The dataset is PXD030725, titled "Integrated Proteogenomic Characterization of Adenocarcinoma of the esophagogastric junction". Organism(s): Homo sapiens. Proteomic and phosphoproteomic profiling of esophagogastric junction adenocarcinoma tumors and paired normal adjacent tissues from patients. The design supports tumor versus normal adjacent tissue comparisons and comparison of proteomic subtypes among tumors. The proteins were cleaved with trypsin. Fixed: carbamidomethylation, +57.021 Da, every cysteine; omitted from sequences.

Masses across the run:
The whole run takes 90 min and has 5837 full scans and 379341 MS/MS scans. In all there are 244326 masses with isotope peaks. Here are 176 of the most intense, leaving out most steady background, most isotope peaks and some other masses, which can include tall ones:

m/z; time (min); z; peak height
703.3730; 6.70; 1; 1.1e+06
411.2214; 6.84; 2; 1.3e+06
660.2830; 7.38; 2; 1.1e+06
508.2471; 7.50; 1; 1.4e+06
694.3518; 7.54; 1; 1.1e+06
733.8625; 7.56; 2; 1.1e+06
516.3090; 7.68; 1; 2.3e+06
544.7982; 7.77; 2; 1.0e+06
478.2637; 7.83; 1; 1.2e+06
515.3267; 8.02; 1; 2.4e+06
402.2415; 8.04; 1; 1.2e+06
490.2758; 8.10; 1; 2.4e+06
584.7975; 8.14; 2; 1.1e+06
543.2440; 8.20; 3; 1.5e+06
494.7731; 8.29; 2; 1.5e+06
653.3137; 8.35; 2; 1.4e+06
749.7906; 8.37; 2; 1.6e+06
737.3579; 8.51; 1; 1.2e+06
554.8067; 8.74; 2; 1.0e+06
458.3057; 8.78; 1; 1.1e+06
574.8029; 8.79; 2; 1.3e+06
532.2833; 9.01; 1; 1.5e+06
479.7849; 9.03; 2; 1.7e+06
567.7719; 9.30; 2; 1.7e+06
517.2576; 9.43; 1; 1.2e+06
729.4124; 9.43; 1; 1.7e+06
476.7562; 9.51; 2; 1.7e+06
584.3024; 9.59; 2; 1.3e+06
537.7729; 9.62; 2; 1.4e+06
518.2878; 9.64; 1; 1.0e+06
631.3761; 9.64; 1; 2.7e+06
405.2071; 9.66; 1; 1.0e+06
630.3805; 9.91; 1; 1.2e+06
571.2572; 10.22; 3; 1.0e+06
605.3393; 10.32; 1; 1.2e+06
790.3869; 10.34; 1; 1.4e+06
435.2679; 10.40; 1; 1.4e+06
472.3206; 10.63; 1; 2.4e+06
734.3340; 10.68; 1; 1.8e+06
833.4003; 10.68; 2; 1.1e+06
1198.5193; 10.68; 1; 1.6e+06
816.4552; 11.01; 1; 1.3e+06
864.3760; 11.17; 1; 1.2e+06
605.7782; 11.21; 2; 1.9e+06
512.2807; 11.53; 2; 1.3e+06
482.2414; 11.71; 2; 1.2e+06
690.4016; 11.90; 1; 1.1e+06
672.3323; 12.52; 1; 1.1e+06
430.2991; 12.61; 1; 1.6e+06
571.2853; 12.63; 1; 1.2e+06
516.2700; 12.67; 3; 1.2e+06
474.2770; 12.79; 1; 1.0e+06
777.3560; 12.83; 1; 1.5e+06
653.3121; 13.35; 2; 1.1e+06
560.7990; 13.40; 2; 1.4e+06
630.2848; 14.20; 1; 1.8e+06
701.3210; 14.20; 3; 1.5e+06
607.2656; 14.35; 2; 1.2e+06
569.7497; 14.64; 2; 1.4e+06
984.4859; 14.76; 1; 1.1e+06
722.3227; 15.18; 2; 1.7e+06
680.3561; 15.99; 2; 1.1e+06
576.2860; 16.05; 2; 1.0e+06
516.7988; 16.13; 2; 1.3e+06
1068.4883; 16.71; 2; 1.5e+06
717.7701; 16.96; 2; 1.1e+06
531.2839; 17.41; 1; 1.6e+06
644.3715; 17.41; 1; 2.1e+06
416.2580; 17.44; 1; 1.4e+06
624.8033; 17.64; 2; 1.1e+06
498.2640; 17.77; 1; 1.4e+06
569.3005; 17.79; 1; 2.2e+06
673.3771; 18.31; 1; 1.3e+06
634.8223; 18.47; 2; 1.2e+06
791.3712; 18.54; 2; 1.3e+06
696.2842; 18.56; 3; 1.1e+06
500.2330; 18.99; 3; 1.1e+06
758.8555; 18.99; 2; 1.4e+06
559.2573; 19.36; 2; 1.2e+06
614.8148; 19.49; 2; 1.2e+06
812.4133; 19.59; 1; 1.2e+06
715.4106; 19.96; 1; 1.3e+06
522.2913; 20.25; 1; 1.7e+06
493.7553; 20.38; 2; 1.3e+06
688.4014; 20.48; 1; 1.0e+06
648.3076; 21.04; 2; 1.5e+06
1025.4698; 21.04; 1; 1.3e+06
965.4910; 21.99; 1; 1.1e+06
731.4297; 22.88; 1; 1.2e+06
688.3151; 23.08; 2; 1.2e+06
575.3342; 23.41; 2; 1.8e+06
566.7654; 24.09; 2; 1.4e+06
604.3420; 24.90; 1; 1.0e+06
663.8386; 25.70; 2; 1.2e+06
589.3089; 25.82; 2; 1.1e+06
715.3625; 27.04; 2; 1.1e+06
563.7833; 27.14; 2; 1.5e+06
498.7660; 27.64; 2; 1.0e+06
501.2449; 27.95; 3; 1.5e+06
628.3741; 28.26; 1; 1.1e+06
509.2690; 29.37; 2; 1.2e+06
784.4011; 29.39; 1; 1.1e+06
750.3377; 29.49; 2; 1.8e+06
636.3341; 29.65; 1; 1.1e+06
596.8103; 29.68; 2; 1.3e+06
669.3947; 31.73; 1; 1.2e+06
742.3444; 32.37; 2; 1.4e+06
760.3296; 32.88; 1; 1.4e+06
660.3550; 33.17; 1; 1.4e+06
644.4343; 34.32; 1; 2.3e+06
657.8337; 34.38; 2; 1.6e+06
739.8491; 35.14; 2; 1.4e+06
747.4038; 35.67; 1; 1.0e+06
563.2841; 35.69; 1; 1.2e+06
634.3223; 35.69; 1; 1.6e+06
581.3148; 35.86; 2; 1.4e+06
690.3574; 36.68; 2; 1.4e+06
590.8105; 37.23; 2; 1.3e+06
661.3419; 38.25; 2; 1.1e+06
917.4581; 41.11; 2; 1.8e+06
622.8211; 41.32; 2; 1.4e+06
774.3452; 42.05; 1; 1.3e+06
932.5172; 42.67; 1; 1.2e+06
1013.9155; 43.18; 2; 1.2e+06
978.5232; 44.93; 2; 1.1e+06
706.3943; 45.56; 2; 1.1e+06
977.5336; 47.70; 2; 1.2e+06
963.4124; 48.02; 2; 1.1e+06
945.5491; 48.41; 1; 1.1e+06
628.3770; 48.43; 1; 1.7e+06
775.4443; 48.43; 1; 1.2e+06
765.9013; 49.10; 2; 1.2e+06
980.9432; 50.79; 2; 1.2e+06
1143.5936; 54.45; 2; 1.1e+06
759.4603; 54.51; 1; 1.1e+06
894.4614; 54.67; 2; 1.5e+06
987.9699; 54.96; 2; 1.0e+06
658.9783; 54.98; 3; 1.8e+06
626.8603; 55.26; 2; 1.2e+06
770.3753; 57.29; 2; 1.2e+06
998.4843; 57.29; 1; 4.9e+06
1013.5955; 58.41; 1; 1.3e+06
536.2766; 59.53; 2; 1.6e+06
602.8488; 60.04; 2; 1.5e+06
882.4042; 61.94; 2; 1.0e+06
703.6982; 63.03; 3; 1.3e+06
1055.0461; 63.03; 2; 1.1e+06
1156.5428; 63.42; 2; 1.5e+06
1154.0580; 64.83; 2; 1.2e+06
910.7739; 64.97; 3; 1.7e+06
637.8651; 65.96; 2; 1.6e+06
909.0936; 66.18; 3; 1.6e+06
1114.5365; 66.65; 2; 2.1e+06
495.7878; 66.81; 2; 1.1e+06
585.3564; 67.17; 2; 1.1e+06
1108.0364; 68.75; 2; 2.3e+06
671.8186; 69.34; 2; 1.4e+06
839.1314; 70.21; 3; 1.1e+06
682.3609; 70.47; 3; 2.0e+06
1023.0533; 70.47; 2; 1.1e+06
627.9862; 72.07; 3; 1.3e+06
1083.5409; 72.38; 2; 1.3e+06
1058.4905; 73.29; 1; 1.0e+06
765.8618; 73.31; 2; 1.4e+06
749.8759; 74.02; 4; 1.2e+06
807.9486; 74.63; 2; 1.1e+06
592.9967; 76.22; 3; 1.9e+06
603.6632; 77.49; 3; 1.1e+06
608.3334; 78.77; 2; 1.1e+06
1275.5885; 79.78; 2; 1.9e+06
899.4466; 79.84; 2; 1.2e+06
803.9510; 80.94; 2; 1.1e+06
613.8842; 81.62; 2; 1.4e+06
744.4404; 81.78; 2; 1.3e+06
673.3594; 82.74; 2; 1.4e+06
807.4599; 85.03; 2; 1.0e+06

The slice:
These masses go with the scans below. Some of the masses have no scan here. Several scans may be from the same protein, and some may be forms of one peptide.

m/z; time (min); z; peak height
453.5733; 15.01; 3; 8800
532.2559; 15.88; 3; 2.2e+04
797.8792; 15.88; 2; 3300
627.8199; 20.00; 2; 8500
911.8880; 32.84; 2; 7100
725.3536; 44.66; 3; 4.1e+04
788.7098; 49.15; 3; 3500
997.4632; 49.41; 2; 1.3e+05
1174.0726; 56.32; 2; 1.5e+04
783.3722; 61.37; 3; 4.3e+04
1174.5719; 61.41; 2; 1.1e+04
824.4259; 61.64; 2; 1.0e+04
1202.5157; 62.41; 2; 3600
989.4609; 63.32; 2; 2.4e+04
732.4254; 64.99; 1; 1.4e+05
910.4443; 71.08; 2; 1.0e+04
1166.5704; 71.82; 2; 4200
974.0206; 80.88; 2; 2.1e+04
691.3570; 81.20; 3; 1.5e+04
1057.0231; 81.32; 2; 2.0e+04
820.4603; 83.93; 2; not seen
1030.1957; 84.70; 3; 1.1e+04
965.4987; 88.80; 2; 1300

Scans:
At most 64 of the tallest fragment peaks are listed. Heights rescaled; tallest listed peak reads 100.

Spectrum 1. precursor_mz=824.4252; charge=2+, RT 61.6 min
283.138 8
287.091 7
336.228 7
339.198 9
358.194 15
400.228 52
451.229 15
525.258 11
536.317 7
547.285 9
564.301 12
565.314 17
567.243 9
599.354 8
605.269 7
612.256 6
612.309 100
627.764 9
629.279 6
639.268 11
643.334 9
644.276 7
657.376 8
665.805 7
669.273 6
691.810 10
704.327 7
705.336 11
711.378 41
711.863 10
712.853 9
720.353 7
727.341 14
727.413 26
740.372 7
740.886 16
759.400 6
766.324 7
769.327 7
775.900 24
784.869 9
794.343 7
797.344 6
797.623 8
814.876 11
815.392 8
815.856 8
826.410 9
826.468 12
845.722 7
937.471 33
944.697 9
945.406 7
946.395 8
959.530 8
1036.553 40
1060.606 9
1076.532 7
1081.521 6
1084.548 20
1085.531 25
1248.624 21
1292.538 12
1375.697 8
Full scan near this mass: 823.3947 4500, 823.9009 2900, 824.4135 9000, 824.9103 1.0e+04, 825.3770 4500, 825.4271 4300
Candidate peptides:
* PAGPQLFLPDPDPQR	99%
From: Protein PAXX (PAXX, Q9BUH6)
Annotated peaks:
400.228 y(3)
612.309 y(5)
727.341 y(6)
937.471 y(8)
1084.548 y(9)
711.863 y(12)^2+
740.372 y(13)^2+
775.900 y(14)^2+
451.229 b(5)
711.378 b(7)
1036.553 b(10)
1248.624 b(12)
547.285 b(6)-NH3
283.138 int(GPQ)
599.354 int(PQLFL)

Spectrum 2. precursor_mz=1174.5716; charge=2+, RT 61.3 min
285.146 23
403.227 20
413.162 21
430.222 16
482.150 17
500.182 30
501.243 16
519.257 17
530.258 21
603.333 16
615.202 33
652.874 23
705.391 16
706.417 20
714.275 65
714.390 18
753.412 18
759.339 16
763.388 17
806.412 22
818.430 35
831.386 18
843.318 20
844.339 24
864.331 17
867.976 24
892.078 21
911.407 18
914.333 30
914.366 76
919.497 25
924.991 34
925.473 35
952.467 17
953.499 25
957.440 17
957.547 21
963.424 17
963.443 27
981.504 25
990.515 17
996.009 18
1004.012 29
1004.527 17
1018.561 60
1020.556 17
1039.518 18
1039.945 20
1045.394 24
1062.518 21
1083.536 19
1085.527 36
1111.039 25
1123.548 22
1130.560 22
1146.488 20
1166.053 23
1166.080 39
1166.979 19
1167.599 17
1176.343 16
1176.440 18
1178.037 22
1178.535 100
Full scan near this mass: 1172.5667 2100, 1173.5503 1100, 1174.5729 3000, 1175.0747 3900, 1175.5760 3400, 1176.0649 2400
Candidate peptides:
* LAGKPTHVN(+0.98)VSVVMAEVDGTCY	90%
From: Isoform 1 of Immunoglobulin heavy constant alpha 1 (IGHA1, P01876-1)
Annotated peaks:
500.182 y(4)
615.202 y(5)
714.275 y(6)
843.318 y(7)
914.366 y(8)
1045.394 y(9)
705.391 b(7)
919.497 b(9)
1018.561 b(10)
753.412 b(15)^2+
924.991 b(18)^2+
953.499 b(19)^2+
1004.012 b(20)^2+
1166.053 prec-NH3^2+

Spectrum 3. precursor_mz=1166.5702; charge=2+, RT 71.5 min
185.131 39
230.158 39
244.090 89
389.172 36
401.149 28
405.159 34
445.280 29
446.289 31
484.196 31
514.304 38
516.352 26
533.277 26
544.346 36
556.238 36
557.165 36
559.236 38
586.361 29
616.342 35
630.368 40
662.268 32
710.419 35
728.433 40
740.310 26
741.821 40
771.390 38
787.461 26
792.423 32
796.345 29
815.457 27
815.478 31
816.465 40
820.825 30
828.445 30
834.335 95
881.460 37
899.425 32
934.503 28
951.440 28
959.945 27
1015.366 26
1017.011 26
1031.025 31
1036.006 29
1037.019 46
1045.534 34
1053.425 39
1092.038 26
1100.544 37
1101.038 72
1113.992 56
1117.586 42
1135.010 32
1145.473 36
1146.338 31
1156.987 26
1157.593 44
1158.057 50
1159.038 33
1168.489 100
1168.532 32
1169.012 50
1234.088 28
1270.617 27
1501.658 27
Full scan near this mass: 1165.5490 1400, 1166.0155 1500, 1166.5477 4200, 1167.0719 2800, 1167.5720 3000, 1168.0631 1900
Candidate peptides:
* ALVFLTTSPQGHFVGSDWQQN	75%
From: E3 ubiquitin-protein ligase TRIM56 (TRIM56, Q9BRZ2), if the peptide is right
Annotated peaks:
389.172 y(3)
834.335 y(7)
951.440 y(17)^2+
185.131 b(2)
544.346 b(5)
1100.544 b(20)^2+
244.090 y(2)-NH3
741.821 y(13)-NH3^2+
728.433 b(7)-H2O
815.457 b(8)-H2O
1092.038 b(20)-NH3^2+
516.352 a(5)
1158.057 prec-NH3^2+
1101.038 b(20)^2+ iso1

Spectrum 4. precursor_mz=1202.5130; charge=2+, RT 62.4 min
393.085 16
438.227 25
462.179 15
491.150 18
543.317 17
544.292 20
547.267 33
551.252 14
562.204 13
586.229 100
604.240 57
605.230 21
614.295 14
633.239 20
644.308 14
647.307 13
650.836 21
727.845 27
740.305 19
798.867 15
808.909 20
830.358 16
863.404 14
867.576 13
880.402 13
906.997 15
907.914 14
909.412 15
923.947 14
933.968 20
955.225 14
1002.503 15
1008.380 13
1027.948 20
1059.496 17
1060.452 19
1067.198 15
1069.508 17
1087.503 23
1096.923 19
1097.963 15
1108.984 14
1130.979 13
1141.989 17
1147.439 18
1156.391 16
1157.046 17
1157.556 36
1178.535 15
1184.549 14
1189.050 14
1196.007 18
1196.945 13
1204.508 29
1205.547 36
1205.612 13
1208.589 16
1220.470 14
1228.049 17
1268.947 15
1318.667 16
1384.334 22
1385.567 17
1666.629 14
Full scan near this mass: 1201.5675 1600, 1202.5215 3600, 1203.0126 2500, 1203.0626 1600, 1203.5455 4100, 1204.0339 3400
Candidate peptides:
* CNDTIPEDFQEFQTQNFDR	60%
From: Thrombospondin-4 (THBS4, P35443), if the peptide is right
Annotated peaks:
551.252 y(4)
1184.549 y(9)
491.150 b(4)
604.240 b(5)
1220.470 b(10)
586.229 b(5)-H2O

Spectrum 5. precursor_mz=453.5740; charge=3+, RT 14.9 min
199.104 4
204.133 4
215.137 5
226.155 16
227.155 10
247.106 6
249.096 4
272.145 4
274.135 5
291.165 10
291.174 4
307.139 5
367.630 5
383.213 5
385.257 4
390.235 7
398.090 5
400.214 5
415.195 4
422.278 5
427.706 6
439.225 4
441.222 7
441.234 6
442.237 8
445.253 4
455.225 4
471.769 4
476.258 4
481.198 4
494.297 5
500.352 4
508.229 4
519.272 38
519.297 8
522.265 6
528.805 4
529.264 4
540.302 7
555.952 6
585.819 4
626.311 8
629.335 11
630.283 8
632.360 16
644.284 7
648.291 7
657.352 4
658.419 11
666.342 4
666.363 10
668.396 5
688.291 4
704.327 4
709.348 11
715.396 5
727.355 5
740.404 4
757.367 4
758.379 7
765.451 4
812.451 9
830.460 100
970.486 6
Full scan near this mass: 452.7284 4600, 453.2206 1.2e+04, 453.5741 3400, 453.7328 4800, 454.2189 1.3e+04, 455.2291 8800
Candidate peptides: unidentified

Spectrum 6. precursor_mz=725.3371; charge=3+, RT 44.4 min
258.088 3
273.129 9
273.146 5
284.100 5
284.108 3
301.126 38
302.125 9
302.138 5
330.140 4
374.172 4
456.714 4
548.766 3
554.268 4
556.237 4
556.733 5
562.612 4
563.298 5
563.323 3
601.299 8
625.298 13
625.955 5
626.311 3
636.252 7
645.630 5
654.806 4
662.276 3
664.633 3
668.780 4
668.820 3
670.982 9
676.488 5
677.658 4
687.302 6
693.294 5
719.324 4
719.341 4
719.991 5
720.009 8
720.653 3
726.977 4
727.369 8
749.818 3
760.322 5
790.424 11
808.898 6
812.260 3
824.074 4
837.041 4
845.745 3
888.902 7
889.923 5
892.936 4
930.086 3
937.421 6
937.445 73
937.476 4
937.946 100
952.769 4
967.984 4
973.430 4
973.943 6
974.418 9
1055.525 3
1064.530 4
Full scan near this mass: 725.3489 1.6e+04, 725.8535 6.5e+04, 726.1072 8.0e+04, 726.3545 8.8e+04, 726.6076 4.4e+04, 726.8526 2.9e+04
Candidate peptides:
* YHPCYPGVHCINLSPGFR	99%
From: Thrombospondin-4 (THBS4, P35443)
Annotated peaks:
563.298 y(5)
790.424 y(7)
727.369 y(13)^2+
808.898 y(14)^2+
888.902 y(15)^2+
937.445 y(16)^2+
625.298 y(16)^3+
670.982 y(17)^3+
301.126 b(2)
974.418 b(8)
556.237 b(9)^2+
636.252 b(10)^2+
749.818 b(12)^2+
273.146 y(5)-H2O^2+
719.341 prec-H2O^3+
937.946 y(16)^2+ iso1

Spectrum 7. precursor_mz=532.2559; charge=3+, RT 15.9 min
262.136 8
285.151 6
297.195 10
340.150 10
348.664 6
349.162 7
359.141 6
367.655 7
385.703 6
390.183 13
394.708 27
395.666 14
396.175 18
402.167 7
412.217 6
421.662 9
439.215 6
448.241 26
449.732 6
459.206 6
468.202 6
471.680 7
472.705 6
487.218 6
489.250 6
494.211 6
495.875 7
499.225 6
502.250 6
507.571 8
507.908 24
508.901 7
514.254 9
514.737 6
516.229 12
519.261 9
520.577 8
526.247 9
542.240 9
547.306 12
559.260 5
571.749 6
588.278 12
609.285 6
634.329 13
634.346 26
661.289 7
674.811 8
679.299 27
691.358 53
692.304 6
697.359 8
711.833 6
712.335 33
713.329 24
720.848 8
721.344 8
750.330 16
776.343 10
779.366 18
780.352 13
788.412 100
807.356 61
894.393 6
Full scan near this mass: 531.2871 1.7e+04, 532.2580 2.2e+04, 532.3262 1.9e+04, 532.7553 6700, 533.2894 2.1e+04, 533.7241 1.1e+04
Candidate peptides:
* GPGLHGCQPGSVSVDK	99%
From: E3 ubiquitin-protein ligase TRIM56 (TRIM56, Q9BRZ2)
Annotated peaks:
262.136 y(2)
448.241 y(4)
547.306 y(5)
634.346 y(6)
691.358 y(7)
788.412 y(8)
394.708 y(8)^2+
720.848 y(14)^2+
519.261 b(6)
679.299 b(7)
340.150 b(7)^2+
807.356 b(8)
385.703 y(8)-H2O^2+
449.732 y(9)-H2O^2+
711.833 y(14)-H2O^2+
712.335 y(14)-NH3^2+
661.289 b(7)-H2O
395.666 b(8)-NH3^2+
472.705 b(10)-NH3^2+
516.229 b(11)-NH3^2+
526.247 prec-H2O^3+
468.202 int(LHGC)
721.344 y(14)^2+ iso1

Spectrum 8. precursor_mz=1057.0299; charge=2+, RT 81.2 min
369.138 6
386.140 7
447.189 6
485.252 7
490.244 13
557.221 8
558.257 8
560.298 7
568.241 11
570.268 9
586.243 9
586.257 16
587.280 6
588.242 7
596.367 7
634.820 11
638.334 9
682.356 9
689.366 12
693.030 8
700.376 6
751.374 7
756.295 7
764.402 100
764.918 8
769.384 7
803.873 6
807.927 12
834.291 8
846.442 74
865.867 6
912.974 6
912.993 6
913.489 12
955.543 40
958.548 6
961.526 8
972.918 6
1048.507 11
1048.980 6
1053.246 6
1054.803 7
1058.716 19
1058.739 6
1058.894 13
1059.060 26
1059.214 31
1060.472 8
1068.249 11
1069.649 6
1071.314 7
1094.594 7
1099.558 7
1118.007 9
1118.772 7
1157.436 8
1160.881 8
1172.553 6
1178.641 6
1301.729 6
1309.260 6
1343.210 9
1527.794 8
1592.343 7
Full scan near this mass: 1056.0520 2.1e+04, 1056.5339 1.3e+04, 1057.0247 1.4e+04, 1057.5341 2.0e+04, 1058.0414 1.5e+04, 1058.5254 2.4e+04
Candidate peptides:
* (+42.01)-MDPLSPPLCTLPPGPEPPR	90%
From: Protein PAXX (PAXX, Q9BUH6)
Annotated peaks:
846.442 y(8)
1527.794 y(14)
764.402 y(14)^2+
807.927 y(15)^2+
912.993 y(17)^2+
386.140 b(3)
586.257 b(5)
568.241 b(5)-H2O
1048.507 prec-NH3^2+
913.489 y(17)^2+ iso1

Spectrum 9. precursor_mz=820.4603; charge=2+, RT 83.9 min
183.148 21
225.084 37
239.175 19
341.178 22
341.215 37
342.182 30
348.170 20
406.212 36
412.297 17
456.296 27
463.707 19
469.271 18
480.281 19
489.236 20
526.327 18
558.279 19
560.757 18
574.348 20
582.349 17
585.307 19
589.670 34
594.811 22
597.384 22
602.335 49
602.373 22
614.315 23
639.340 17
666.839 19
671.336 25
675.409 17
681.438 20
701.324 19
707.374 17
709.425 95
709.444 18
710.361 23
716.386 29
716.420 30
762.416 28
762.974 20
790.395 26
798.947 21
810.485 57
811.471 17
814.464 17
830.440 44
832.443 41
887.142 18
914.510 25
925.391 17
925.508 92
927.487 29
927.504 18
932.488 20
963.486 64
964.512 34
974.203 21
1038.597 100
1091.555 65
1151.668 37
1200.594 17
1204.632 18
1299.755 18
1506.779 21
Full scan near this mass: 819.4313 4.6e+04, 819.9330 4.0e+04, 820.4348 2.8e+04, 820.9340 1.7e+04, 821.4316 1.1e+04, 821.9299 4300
Candidate peptides:
* PLMFLLDTPGVLAPR	99%
From: Mitochondrial ribosome-associated GTPase 1 (MTG1, Q9BT17)
Annotated peaks:
456.296 y(4)
709.444 y(7)
810.485 y(8)
925.508 y(9)
1038.597 y(10)
1151.668 y(11)
342.182 b(3)
602.335 b(5)
830.440 b(7)
183.148 a(2)
811.471 prec-H2O^2+
341.215 int(GVLA)

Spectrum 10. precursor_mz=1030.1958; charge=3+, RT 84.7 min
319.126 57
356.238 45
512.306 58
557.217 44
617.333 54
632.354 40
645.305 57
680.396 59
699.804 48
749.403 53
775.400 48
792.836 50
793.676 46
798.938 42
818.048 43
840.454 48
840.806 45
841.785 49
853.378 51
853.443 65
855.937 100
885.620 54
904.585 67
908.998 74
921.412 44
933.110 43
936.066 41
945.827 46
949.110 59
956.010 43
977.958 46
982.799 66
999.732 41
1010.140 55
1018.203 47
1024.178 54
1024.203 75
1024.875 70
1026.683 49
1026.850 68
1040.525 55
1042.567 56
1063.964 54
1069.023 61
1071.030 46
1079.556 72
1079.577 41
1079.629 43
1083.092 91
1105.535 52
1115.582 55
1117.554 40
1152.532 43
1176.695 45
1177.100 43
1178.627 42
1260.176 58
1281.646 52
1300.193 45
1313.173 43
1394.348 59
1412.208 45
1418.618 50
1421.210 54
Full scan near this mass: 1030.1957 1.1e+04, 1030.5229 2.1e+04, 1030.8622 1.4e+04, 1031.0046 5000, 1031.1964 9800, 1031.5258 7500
Candidate peptides:
* (-17.03)-QLQGCPWAPGPAPCLLPQLELHPGLLDK	60%
From: E3 ubiquitin-protein ligase TRIM56 (TRIM56, Q9BRZ2), if the peptide is right
Annotated peaks:
680.396 y(12)^2+
1083.092 y(20)^2+
1260.176 y(23)^2+
853.378 b(7)
1024.203 prec-H2O^3+

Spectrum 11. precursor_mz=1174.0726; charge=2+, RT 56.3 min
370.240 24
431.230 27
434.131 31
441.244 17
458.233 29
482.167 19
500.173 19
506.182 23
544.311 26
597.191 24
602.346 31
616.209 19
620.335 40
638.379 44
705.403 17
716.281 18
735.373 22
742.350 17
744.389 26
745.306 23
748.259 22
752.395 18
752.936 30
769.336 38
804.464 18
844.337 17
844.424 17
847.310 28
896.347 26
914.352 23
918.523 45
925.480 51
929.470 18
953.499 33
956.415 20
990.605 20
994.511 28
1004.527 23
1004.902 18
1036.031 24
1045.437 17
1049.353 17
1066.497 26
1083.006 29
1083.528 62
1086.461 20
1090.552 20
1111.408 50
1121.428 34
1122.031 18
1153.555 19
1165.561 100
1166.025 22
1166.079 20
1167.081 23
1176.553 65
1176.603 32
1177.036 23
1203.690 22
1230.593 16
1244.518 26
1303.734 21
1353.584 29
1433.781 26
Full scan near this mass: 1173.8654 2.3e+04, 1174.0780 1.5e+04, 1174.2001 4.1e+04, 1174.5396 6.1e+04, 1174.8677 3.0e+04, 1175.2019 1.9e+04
Compared with scan 2, the neutral mass is about 1.00 Da lighter. The peaks in common include that scan's b(7), y(4) and y(8).
Candidate peptides:
* LAGKPTHVNVSVVMAEVDGTCY	90%
From: Isoform 1 of Immunoglobulin heavy constant alpha 1 (IGHA1, P01876-1)
Annotated peaks:
500.173 y(4)
914.352 y(8)
370.240 b(4)
705.403 b(7)
804.464 b(8)
918.523 b(9)
1203.690 b(12)
602.346 b(12)^2+
1433.781 b(14)
1083.528 b(21)^2+
482.167 y(4)-H2O
597.191 y(5)-H2O
896.347 y(8)-H2O
744.389 b(15)-NH3^2+
994.511 b(20)-H2O^2+
1165.561 prec-NH3^2+
434.131 int(DGTC)

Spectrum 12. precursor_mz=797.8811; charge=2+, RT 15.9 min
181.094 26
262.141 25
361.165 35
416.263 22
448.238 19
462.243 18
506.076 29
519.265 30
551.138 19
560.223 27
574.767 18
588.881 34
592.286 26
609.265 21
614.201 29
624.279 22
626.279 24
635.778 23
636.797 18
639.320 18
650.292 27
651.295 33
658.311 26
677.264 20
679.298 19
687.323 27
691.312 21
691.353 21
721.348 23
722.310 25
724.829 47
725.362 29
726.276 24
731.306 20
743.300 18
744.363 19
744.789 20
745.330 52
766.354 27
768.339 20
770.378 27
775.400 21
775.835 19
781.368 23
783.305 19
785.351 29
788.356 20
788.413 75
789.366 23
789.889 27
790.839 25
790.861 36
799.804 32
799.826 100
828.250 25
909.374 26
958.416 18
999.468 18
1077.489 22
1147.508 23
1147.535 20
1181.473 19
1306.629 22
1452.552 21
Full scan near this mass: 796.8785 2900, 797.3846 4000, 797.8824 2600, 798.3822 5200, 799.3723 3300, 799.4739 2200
The same neutral mass as scan 7, at another charge and at about the same time. The peaks in common include that scan's b(6), b(7), y(2), y(4), y(7) and y(8).
Candidate peptides:
* GPGLHGCQPGSVSVDK	99%
From: E3 ubiquitin-protein ligase TRIM56 (TRIM56, Q9BRZ2)
Annotated peaks:
262.141 y(2)
448.238 y(4)
691.353 y(7)
788.413 y(8)
462.243 b(5)
519.265 b(6)
679.298 b(7)
1147.535 b(12)
724.829 b(15)^2+
609.265 b(13)-NH3^2+
658.311 b(14)-H2O^2+
789.366 prec-NH3^2+

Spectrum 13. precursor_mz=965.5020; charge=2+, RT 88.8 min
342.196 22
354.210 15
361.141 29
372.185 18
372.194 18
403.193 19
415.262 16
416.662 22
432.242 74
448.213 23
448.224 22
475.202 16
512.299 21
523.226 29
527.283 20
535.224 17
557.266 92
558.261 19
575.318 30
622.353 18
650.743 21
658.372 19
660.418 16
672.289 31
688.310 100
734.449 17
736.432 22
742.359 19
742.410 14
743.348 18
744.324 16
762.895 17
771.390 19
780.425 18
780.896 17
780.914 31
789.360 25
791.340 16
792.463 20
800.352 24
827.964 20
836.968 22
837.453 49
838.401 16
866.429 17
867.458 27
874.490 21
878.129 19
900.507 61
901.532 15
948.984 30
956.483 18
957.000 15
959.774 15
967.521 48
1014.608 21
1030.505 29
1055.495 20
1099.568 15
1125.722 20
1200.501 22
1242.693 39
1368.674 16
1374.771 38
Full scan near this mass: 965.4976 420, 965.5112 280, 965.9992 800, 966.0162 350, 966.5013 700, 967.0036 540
Candidate peptides:
* (-17.03)-QFLGQMTQLNQLLGEVK	90%
From: Thrombospondin-4 (THBS4, P35443)
Annotated peaks:
432.242 y(4)
900.507 y(8)
1242.693 y(11)
372.194 b(3)
557.266 b(5)
688.310 b(6)
789.360 b(7)
1030.505 b(9)
742.410 y(13)-H2O^2+
771.390 y(14)-NH3^2+
1368.674 b(12)-NH3
956.483 prec-H2O^2+
957.000 prec-NH3^2+

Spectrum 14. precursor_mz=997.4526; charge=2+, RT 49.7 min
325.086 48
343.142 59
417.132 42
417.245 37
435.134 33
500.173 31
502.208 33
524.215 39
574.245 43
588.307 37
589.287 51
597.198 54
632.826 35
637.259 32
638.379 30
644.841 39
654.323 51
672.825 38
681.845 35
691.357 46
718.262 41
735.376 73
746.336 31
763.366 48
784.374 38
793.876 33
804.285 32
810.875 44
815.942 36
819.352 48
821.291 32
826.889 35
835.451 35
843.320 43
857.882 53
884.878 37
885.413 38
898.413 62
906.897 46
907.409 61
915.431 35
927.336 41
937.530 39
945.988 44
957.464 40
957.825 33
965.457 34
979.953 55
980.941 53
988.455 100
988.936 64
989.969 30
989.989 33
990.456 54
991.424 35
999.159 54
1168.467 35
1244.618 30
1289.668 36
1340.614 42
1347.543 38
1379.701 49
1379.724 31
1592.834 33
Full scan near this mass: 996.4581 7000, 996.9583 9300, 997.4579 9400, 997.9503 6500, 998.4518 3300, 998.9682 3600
Relative to scan 2, this peptide measures about 354.24 Da lighter. The peaks in common include scan 2's y(4) and y(7). Shifted by that mass, divided by the ion's charge: scan 2's b(20)^2+ to 826.889 (b(16)^2+ here).
Candidate peptides:
* PTHVNVSVVM(+15.99)AEVDGTCY	50%
From: Isoform 1 of Immunoglobulin heavy constant alpha 1 (IGHA1, P01876-1), if the peptide is right
Annotated peaks:
500.173 y(4)
843.320 y(7)
898.413 y(16)^2+
735.376 b(7)
1379.701 b(13)
826.889 b(16)^2+
597.198 y(5)-H2O
681.845 b(13)-NH3^2+
965.457 prec-CH4SO^2+
988.455 prec-H2O^2+
988.936 prec-NH3^2+

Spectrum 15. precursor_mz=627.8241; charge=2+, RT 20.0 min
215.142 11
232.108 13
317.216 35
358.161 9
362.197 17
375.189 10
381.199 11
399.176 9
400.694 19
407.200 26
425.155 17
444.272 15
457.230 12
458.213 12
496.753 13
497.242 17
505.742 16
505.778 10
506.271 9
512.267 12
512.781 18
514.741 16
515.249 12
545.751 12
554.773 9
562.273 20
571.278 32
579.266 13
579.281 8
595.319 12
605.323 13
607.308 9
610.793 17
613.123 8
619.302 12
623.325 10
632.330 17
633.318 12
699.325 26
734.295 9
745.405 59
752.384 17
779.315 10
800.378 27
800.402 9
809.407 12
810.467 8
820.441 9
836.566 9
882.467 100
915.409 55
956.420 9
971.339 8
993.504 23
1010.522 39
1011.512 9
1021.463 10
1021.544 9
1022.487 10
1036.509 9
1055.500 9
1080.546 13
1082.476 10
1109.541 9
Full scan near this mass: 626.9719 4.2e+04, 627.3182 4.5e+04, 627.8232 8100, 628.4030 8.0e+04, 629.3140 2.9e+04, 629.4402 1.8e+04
Candidate peptides:
* IMQHLEGEGLK	99%
From: Mitochondrial ribosome-associated GTPase 1 (MTG1, Q9BT17)
Annotated peaks:
317.216 y(3)
632.330 y(6)
745.405 y(7)
882.467 y(8)
1010.522 y(9)
571.278 y(10)^2+
623.325 b(5)
752.384 b(6)
809.407 b(7)
554.773 b(10)^2+
993.504 y(9)-NH3
496.753 y(9)-H2O^2+
497.242 y(9)-NH3^2+
562.273 y(10)-H2O^2+
605.323 b(5)-H2O
619.302 prec-NH3^2+

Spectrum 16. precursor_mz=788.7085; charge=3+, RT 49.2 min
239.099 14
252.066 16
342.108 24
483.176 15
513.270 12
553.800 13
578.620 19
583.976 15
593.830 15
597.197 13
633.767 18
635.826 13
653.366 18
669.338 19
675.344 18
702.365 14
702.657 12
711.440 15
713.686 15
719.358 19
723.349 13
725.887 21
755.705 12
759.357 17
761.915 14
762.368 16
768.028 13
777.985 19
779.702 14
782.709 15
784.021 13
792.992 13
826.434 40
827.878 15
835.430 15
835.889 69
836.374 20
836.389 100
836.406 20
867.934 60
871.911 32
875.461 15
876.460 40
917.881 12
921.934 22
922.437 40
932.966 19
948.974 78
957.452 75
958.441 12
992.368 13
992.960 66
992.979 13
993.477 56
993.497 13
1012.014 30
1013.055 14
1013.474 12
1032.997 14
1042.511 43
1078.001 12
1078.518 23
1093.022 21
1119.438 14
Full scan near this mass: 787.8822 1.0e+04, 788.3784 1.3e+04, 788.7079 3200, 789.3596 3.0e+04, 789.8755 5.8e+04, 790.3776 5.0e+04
Candidate peptides:
* LAGKPTHVN(+0.98)VSVVM(+15.99)AEVDGTCY	40%
From: Isoform 1 of Immunoglobulin heavy constant alpha 1 (IGHA1, P01876-1), if the peptide is right
Annotated peaks:
342.108 y(2)
725.887 b(14)^2+
875.461 b(17)^2+
932.966 b(18)^2+
1012.014 b(20)^2+
597.197 y(5)-H2O
593.830 b(12)-H2O^2+
782.709 prec-H2O^3+

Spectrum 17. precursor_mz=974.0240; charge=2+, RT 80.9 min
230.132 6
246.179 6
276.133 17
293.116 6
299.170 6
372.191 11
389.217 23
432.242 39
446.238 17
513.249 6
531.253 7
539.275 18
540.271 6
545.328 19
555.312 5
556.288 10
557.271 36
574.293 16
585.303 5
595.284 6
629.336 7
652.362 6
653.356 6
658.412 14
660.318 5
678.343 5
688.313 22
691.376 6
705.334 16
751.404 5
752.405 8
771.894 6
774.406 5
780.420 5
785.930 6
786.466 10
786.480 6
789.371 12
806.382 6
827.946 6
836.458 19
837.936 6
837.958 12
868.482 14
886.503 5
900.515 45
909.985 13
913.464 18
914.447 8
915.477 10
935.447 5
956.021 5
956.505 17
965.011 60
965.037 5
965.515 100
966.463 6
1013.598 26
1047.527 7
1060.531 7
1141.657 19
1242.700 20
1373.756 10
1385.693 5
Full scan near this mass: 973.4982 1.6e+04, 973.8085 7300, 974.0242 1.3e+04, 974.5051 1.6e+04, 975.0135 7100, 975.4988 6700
Compared with scan 13, the neutral mass is about 17.04 Da heavier. Shared peaks include scan 13's y(4), y(8) and y(11). Shifted by that mass: scan 13's b(9) to 1047.527.
Candidate peptides:
* QFLGQMTQLNQLLGEVK	99%
From: Thrombospondin-4 (THBS4, P35443)
Annotated peaks:
246.179 y(2)
432.242 y(4)
545.328 y(5)
658.412 y(6)
786.466 y(7)
900.515 y(8)
1013.598 y(9)
1141.657 y(10)
1242.700 y(11)
1373.756 y(12)
751.404 y(13)^2+
836.458 y(15)^2+
909.985 y(16)^2+
276.133 b(2)
389.217 b(3)
446.238 b(4)
574.293 b(5)
705.334 b(6)
806.382 b(7)
1047.527 b(9)
827.946 y(15)-NH3^2+
372.191 b(3)-NH3
556.288 b(5)-H2O
557.271 b(5)-NH3
688.313 b(6)-NH3
1385.693 b(12)-NH3
965.011 prec-H2O^2+
965.515 prec-NH3^2+
299.170 int(LGQ)

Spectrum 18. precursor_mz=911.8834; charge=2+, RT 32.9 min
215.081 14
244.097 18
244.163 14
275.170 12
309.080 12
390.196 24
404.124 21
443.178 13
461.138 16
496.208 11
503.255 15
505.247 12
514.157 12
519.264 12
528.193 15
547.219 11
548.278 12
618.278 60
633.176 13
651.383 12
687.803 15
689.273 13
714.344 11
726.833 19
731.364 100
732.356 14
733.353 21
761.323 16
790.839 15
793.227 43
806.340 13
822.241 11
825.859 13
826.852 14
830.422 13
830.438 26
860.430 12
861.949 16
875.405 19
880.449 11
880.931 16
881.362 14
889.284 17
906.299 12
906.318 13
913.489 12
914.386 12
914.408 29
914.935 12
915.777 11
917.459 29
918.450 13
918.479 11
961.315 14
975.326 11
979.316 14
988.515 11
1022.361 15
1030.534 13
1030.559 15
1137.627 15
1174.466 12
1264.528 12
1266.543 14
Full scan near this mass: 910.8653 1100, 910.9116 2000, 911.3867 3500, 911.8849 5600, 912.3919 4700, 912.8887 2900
Candidate peptides:
* GDACDNCLSVLNNDQK	99%
From: Thrombospondin-4 (THBS4, P35443)
Annotated peaks:
275.170 y(2)
390.196 y(3)
618.278 y(5)
731.364 y(6)
830.438 y(7)
917.459 y(8)
1030.559 y(9)
825.859 y(14)^2+
244.097 b(3)
404.124 b(4)
793.227 b(7)
906.318 b(8)
714.344 y(6)-NH3
889.284 b(8)-NH3
975.326 b(9)-H2O

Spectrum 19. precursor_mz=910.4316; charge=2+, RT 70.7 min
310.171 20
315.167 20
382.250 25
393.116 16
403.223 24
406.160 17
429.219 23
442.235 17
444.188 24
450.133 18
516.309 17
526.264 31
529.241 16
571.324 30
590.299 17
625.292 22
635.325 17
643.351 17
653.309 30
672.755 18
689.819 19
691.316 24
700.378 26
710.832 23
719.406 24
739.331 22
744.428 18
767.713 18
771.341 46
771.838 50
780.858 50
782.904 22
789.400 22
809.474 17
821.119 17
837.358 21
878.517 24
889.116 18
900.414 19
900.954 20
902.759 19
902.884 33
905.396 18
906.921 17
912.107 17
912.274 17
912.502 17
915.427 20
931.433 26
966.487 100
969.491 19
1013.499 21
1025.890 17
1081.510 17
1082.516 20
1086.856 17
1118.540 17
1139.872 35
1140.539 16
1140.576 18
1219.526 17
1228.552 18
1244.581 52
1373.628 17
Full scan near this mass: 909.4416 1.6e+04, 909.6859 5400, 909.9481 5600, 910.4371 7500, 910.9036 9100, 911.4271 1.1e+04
Candidate peptides:
* FIWEYDPTLESTYR	90%
From: Ras-related and estrogen-regulated growth inhibitor (RERG, Q96A58)
Annotated peaks:
526.264 y(4)
966.487 y(8)
1081.510 y(9)
1244.581 y(10)
1373.628 y(11)
739.331 b(5)
771.341 y(12)-H2O^2+
771.838 y(12)-NH3^2+
1082.516 y(9) iso1

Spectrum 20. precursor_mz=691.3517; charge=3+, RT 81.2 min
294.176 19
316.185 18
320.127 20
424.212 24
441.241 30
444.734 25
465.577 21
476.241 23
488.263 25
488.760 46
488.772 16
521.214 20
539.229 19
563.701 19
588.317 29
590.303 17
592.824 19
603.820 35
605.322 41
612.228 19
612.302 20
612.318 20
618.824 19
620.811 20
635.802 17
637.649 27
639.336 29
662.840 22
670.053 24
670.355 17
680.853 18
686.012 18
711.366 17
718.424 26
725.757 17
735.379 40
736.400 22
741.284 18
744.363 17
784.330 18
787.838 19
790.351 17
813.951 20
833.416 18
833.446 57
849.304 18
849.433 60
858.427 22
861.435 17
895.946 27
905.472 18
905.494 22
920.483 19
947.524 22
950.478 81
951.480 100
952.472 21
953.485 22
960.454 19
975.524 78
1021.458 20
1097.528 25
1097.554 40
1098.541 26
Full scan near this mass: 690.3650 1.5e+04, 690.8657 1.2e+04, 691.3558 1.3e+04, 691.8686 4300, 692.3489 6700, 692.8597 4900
Candidate peptides:
* KHPELIDAAFTNFFFFK	99%
From: Protein O-glucosyltransferase 2 (POGLUT2, Q6UW63)
Annotated peaks:
294.176 y(2)
588.317 y(4)
735.379 y(5)
849.433 y(6)
950.478 y(7)
1097.554 y(8)
718.424 b(6)
833.446 b(7)
975.524 b(9)
488.263 b(9)^2+
612.318 b(11)^2+
603.820 b(11)-NH3^2+
947.524 a(9)
639.336 int(PELIDA)

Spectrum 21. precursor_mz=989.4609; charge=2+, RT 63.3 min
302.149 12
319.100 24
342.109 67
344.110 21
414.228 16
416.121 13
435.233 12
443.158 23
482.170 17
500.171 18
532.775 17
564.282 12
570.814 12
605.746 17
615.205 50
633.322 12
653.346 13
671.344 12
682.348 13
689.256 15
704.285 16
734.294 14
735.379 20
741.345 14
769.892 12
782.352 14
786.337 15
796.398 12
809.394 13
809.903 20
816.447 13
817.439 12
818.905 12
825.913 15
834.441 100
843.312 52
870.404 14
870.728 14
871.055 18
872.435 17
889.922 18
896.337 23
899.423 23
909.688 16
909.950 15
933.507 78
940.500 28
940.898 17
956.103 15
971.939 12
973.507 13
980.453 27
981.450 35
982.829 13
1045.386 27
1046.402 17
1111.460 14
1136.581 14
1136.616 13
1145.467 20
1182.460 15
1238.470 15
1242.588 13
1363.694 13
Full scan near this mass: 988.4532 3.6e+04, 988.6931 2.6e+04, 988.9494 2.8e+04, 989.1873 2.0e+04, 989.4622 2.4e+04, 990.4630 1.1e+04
Compared with scan 2, the neutral mass is about 370.22 Da lighter. Recurring here: that scan's y(4), y(5), y(7) and y(9). Moved by the same mass, divided by the ion's charge: that scan's b(20)^2+ to 818.905 (b(16)^2+ here).
Candidate peptides:
* PTHVNVSVVMAEVDGTCY	99%
From: Isoform 1 of Immunoglobulin heavy constant alpha 1 (IGHA1, P01876-1)
Annotated peaks:
342.109 y(2)
443.158 y(3)
500.171 y(4)
615.205 y(5)
843.312 y(7)
1045.386 y(9)
435.233 b(4)
735.379 b(7)
834.441 b(8)
933.507 b(9)
532.775 b(10)^2+
1363.694 b(13)
682.348 b(13)^2+
818.905 b(16)^2+
482.170 y(4)-H2O
896.337 y(8)-H2O
816.447 b(8)-H2O
809.903 b(16)-H2O^2+
889.922 b(17)-H2O^2+
980.453 prec-H2O^2+
302.149 int(VMA)

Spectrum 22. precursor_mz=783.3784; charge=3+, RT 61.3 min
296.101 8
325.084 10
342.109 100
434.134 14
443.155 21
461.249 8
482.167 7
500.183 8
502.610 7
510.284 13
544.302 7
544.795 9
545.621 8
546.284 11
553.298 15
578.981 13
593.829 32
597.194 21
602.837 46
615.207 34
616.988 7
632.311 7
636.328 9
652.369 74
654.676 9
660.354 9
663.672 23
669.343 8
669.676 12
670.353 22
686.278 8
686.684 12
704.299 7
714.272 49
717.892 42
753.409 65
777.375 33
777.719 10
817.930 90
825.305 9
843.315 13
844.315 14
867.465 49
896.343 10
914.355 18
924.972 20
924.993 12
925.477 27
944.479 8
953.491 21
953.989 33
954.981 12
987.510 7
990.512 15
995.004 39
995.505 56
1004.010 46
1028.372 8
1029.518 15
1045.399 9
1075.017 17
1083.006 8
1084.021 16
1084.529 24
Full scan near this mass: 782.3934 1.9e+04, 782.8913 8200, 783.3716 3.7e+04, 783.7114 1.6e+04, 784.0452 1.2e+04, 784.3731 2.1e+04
The same neutral mass as scan 2, in a different charge state and at about the same time. Shared peaks include scan 2's b(19)^2+, b(20)^2+, y(4), y(5), y(6), y(7), y(8) and y(9).
Candidate peptides:
* LAGKPTHVN(+0.98)VSVVMAEVDGTCY	80%
From: Isoform 1 of Immunoglobulin heavy constant alpha 1 (IGHA1, P01876-1), if the peptide is right
Annotated peaks:
342.109 y(2)
443.155 y(3)
500.183 y(4)
615.207 y(5)
714.272 y(6)
843.315 y(7)
914.355 y(8)
1045.399 y(9)
553.298 b(11)^2+
602.837 b(12)^2+
652.369 b(13)^2+
717.892 b(14)^2+
753.409 b(15)^2+
817.930 b(16)^2+
867.465 b(17)^2+
924.972 b(18)^2+
953.491 b(19)^2+
1004.010 b(20)^2+
1084.021 b(21)^2+
482.167 y(4)-H2O
597.194 y(5)-H2O
825.305 y(7)-H2O
896.343 y(8)-H2O
544.302 b(11)-H2O^2+
544.795 b(11)-NH3^2+
593.829 b(12)-H2O^2+
944.479 b(19)-H2O^2+
995.004 b(20)-H2O^2+
995.505 b(20)-NH3^2+
1075.017 b(21)-H2O^2+
777.375 prec-H2O^3+
434.134 int(DGTC)
925.477 b(18)^2+ iso1
953.989 b(19)^2+ iso1
1084.529 b(21)^2+ iso1

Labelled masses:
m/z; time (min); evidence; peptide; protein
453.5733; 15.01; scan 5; unknown; -
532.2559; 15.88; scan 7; GPGLHGCQPGSVSVDK; TRIM56
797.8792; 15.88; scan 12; GPGLHGCQPGSVSVDK; TRIM56
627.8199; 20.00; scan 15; IMQHLEGEGLK; MTG1
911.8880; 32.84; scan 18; GDACDNCLSVLNNDQK; THBS4
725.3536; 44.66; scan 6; YHPCYPGVHCINLSPGFR; THBS4
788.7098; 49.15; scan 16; LAGKPTHVN(+0.98)VSVVM(+15.99)AEVDGTCY (only a guess); IGHA1, if the peptide is right
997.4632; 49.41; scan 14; PTHVNVSVVM(+15.99)AEVDGTCY (uncertain); IGHA1, if the peptide is right
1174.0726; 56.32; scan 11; LAGKPTHVNVSVVMAEVDGTCY; IGHA1
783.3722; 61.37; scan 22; LAGKPTHVN(+0.98)VSVVMAEVDGTCY (uncertain); IGHA1, if the peptide is right
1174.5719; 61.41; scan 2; LAGKPTHVN(+0.98)VSVVMAEVDGTCY; IGHA1
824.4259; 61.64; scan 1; PAGPQLFLPDPDPQR; PAXX
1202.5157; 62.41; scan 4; CNDTIPEDFQEFQTQNFDR (uncertain); THBS4, if the peptide is right
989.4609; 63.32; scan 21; PTHVNVSVVMAEVDGTCY; IGHA1
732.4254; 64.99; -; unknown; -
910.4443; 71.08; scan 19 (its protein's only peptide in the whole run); FIWEYDPTLESTYR; RERG (rests on one peptide)
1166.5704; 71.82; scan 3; ALVFLTTSPQGHFVGSDWQQN (uncertain); TRIM56, if the peptide is right
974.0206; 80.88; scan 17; QFLGQMTQLNQLLGEVK; THBS4
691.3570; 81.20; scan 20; KHPELIDAAFTNFFFFK; POGLUT2
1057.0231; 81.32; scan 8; (+42.01)-MDPLSPPLCTLPPGPEPPR; PAXX
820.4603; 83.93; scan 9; PLMFLLDTPGVLAPR; MTG1
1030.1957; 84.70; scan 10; (-17.03)-QLQGCPWAPGPAPCLLPQLELHPGLLDK (uncertain); TRIM56, if the peptide is right
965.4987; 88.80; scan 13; (-17.03)-QFLGQMTQLNQLLGEVK; THBS4

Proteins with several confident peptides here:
- Scans 1 and 8: 2 peptides of Protein PAXX (PAXX, Q9BUH6). These scans cover residues 1-19 and 155-169 of its 204 residues.
- Scans 2, 11 and 21: 2 peptides of Isoform 1 of Immunoglobulin heavy constant alpha 1 (IGHA1, P01876-1). These scans cover residues 332-353 of its 353 residues. Scans 14, 16 and 22 may belong here too.
- Scans 6, 13, 17 and 18: 3 peptides of Thrombospondin-4 (THBS4, P35443). These scans cover residues 222-238, 332-349 and 540-555 of its 961 residues. Scan 4 may belong here too.
- Scans 9 and 15: 2 peptides of Mitochondrial ribosome-associated GTPase 1 (MTG1, Q9BT17). These scans cover residues 96-106 and 196-210 of its 334 residues.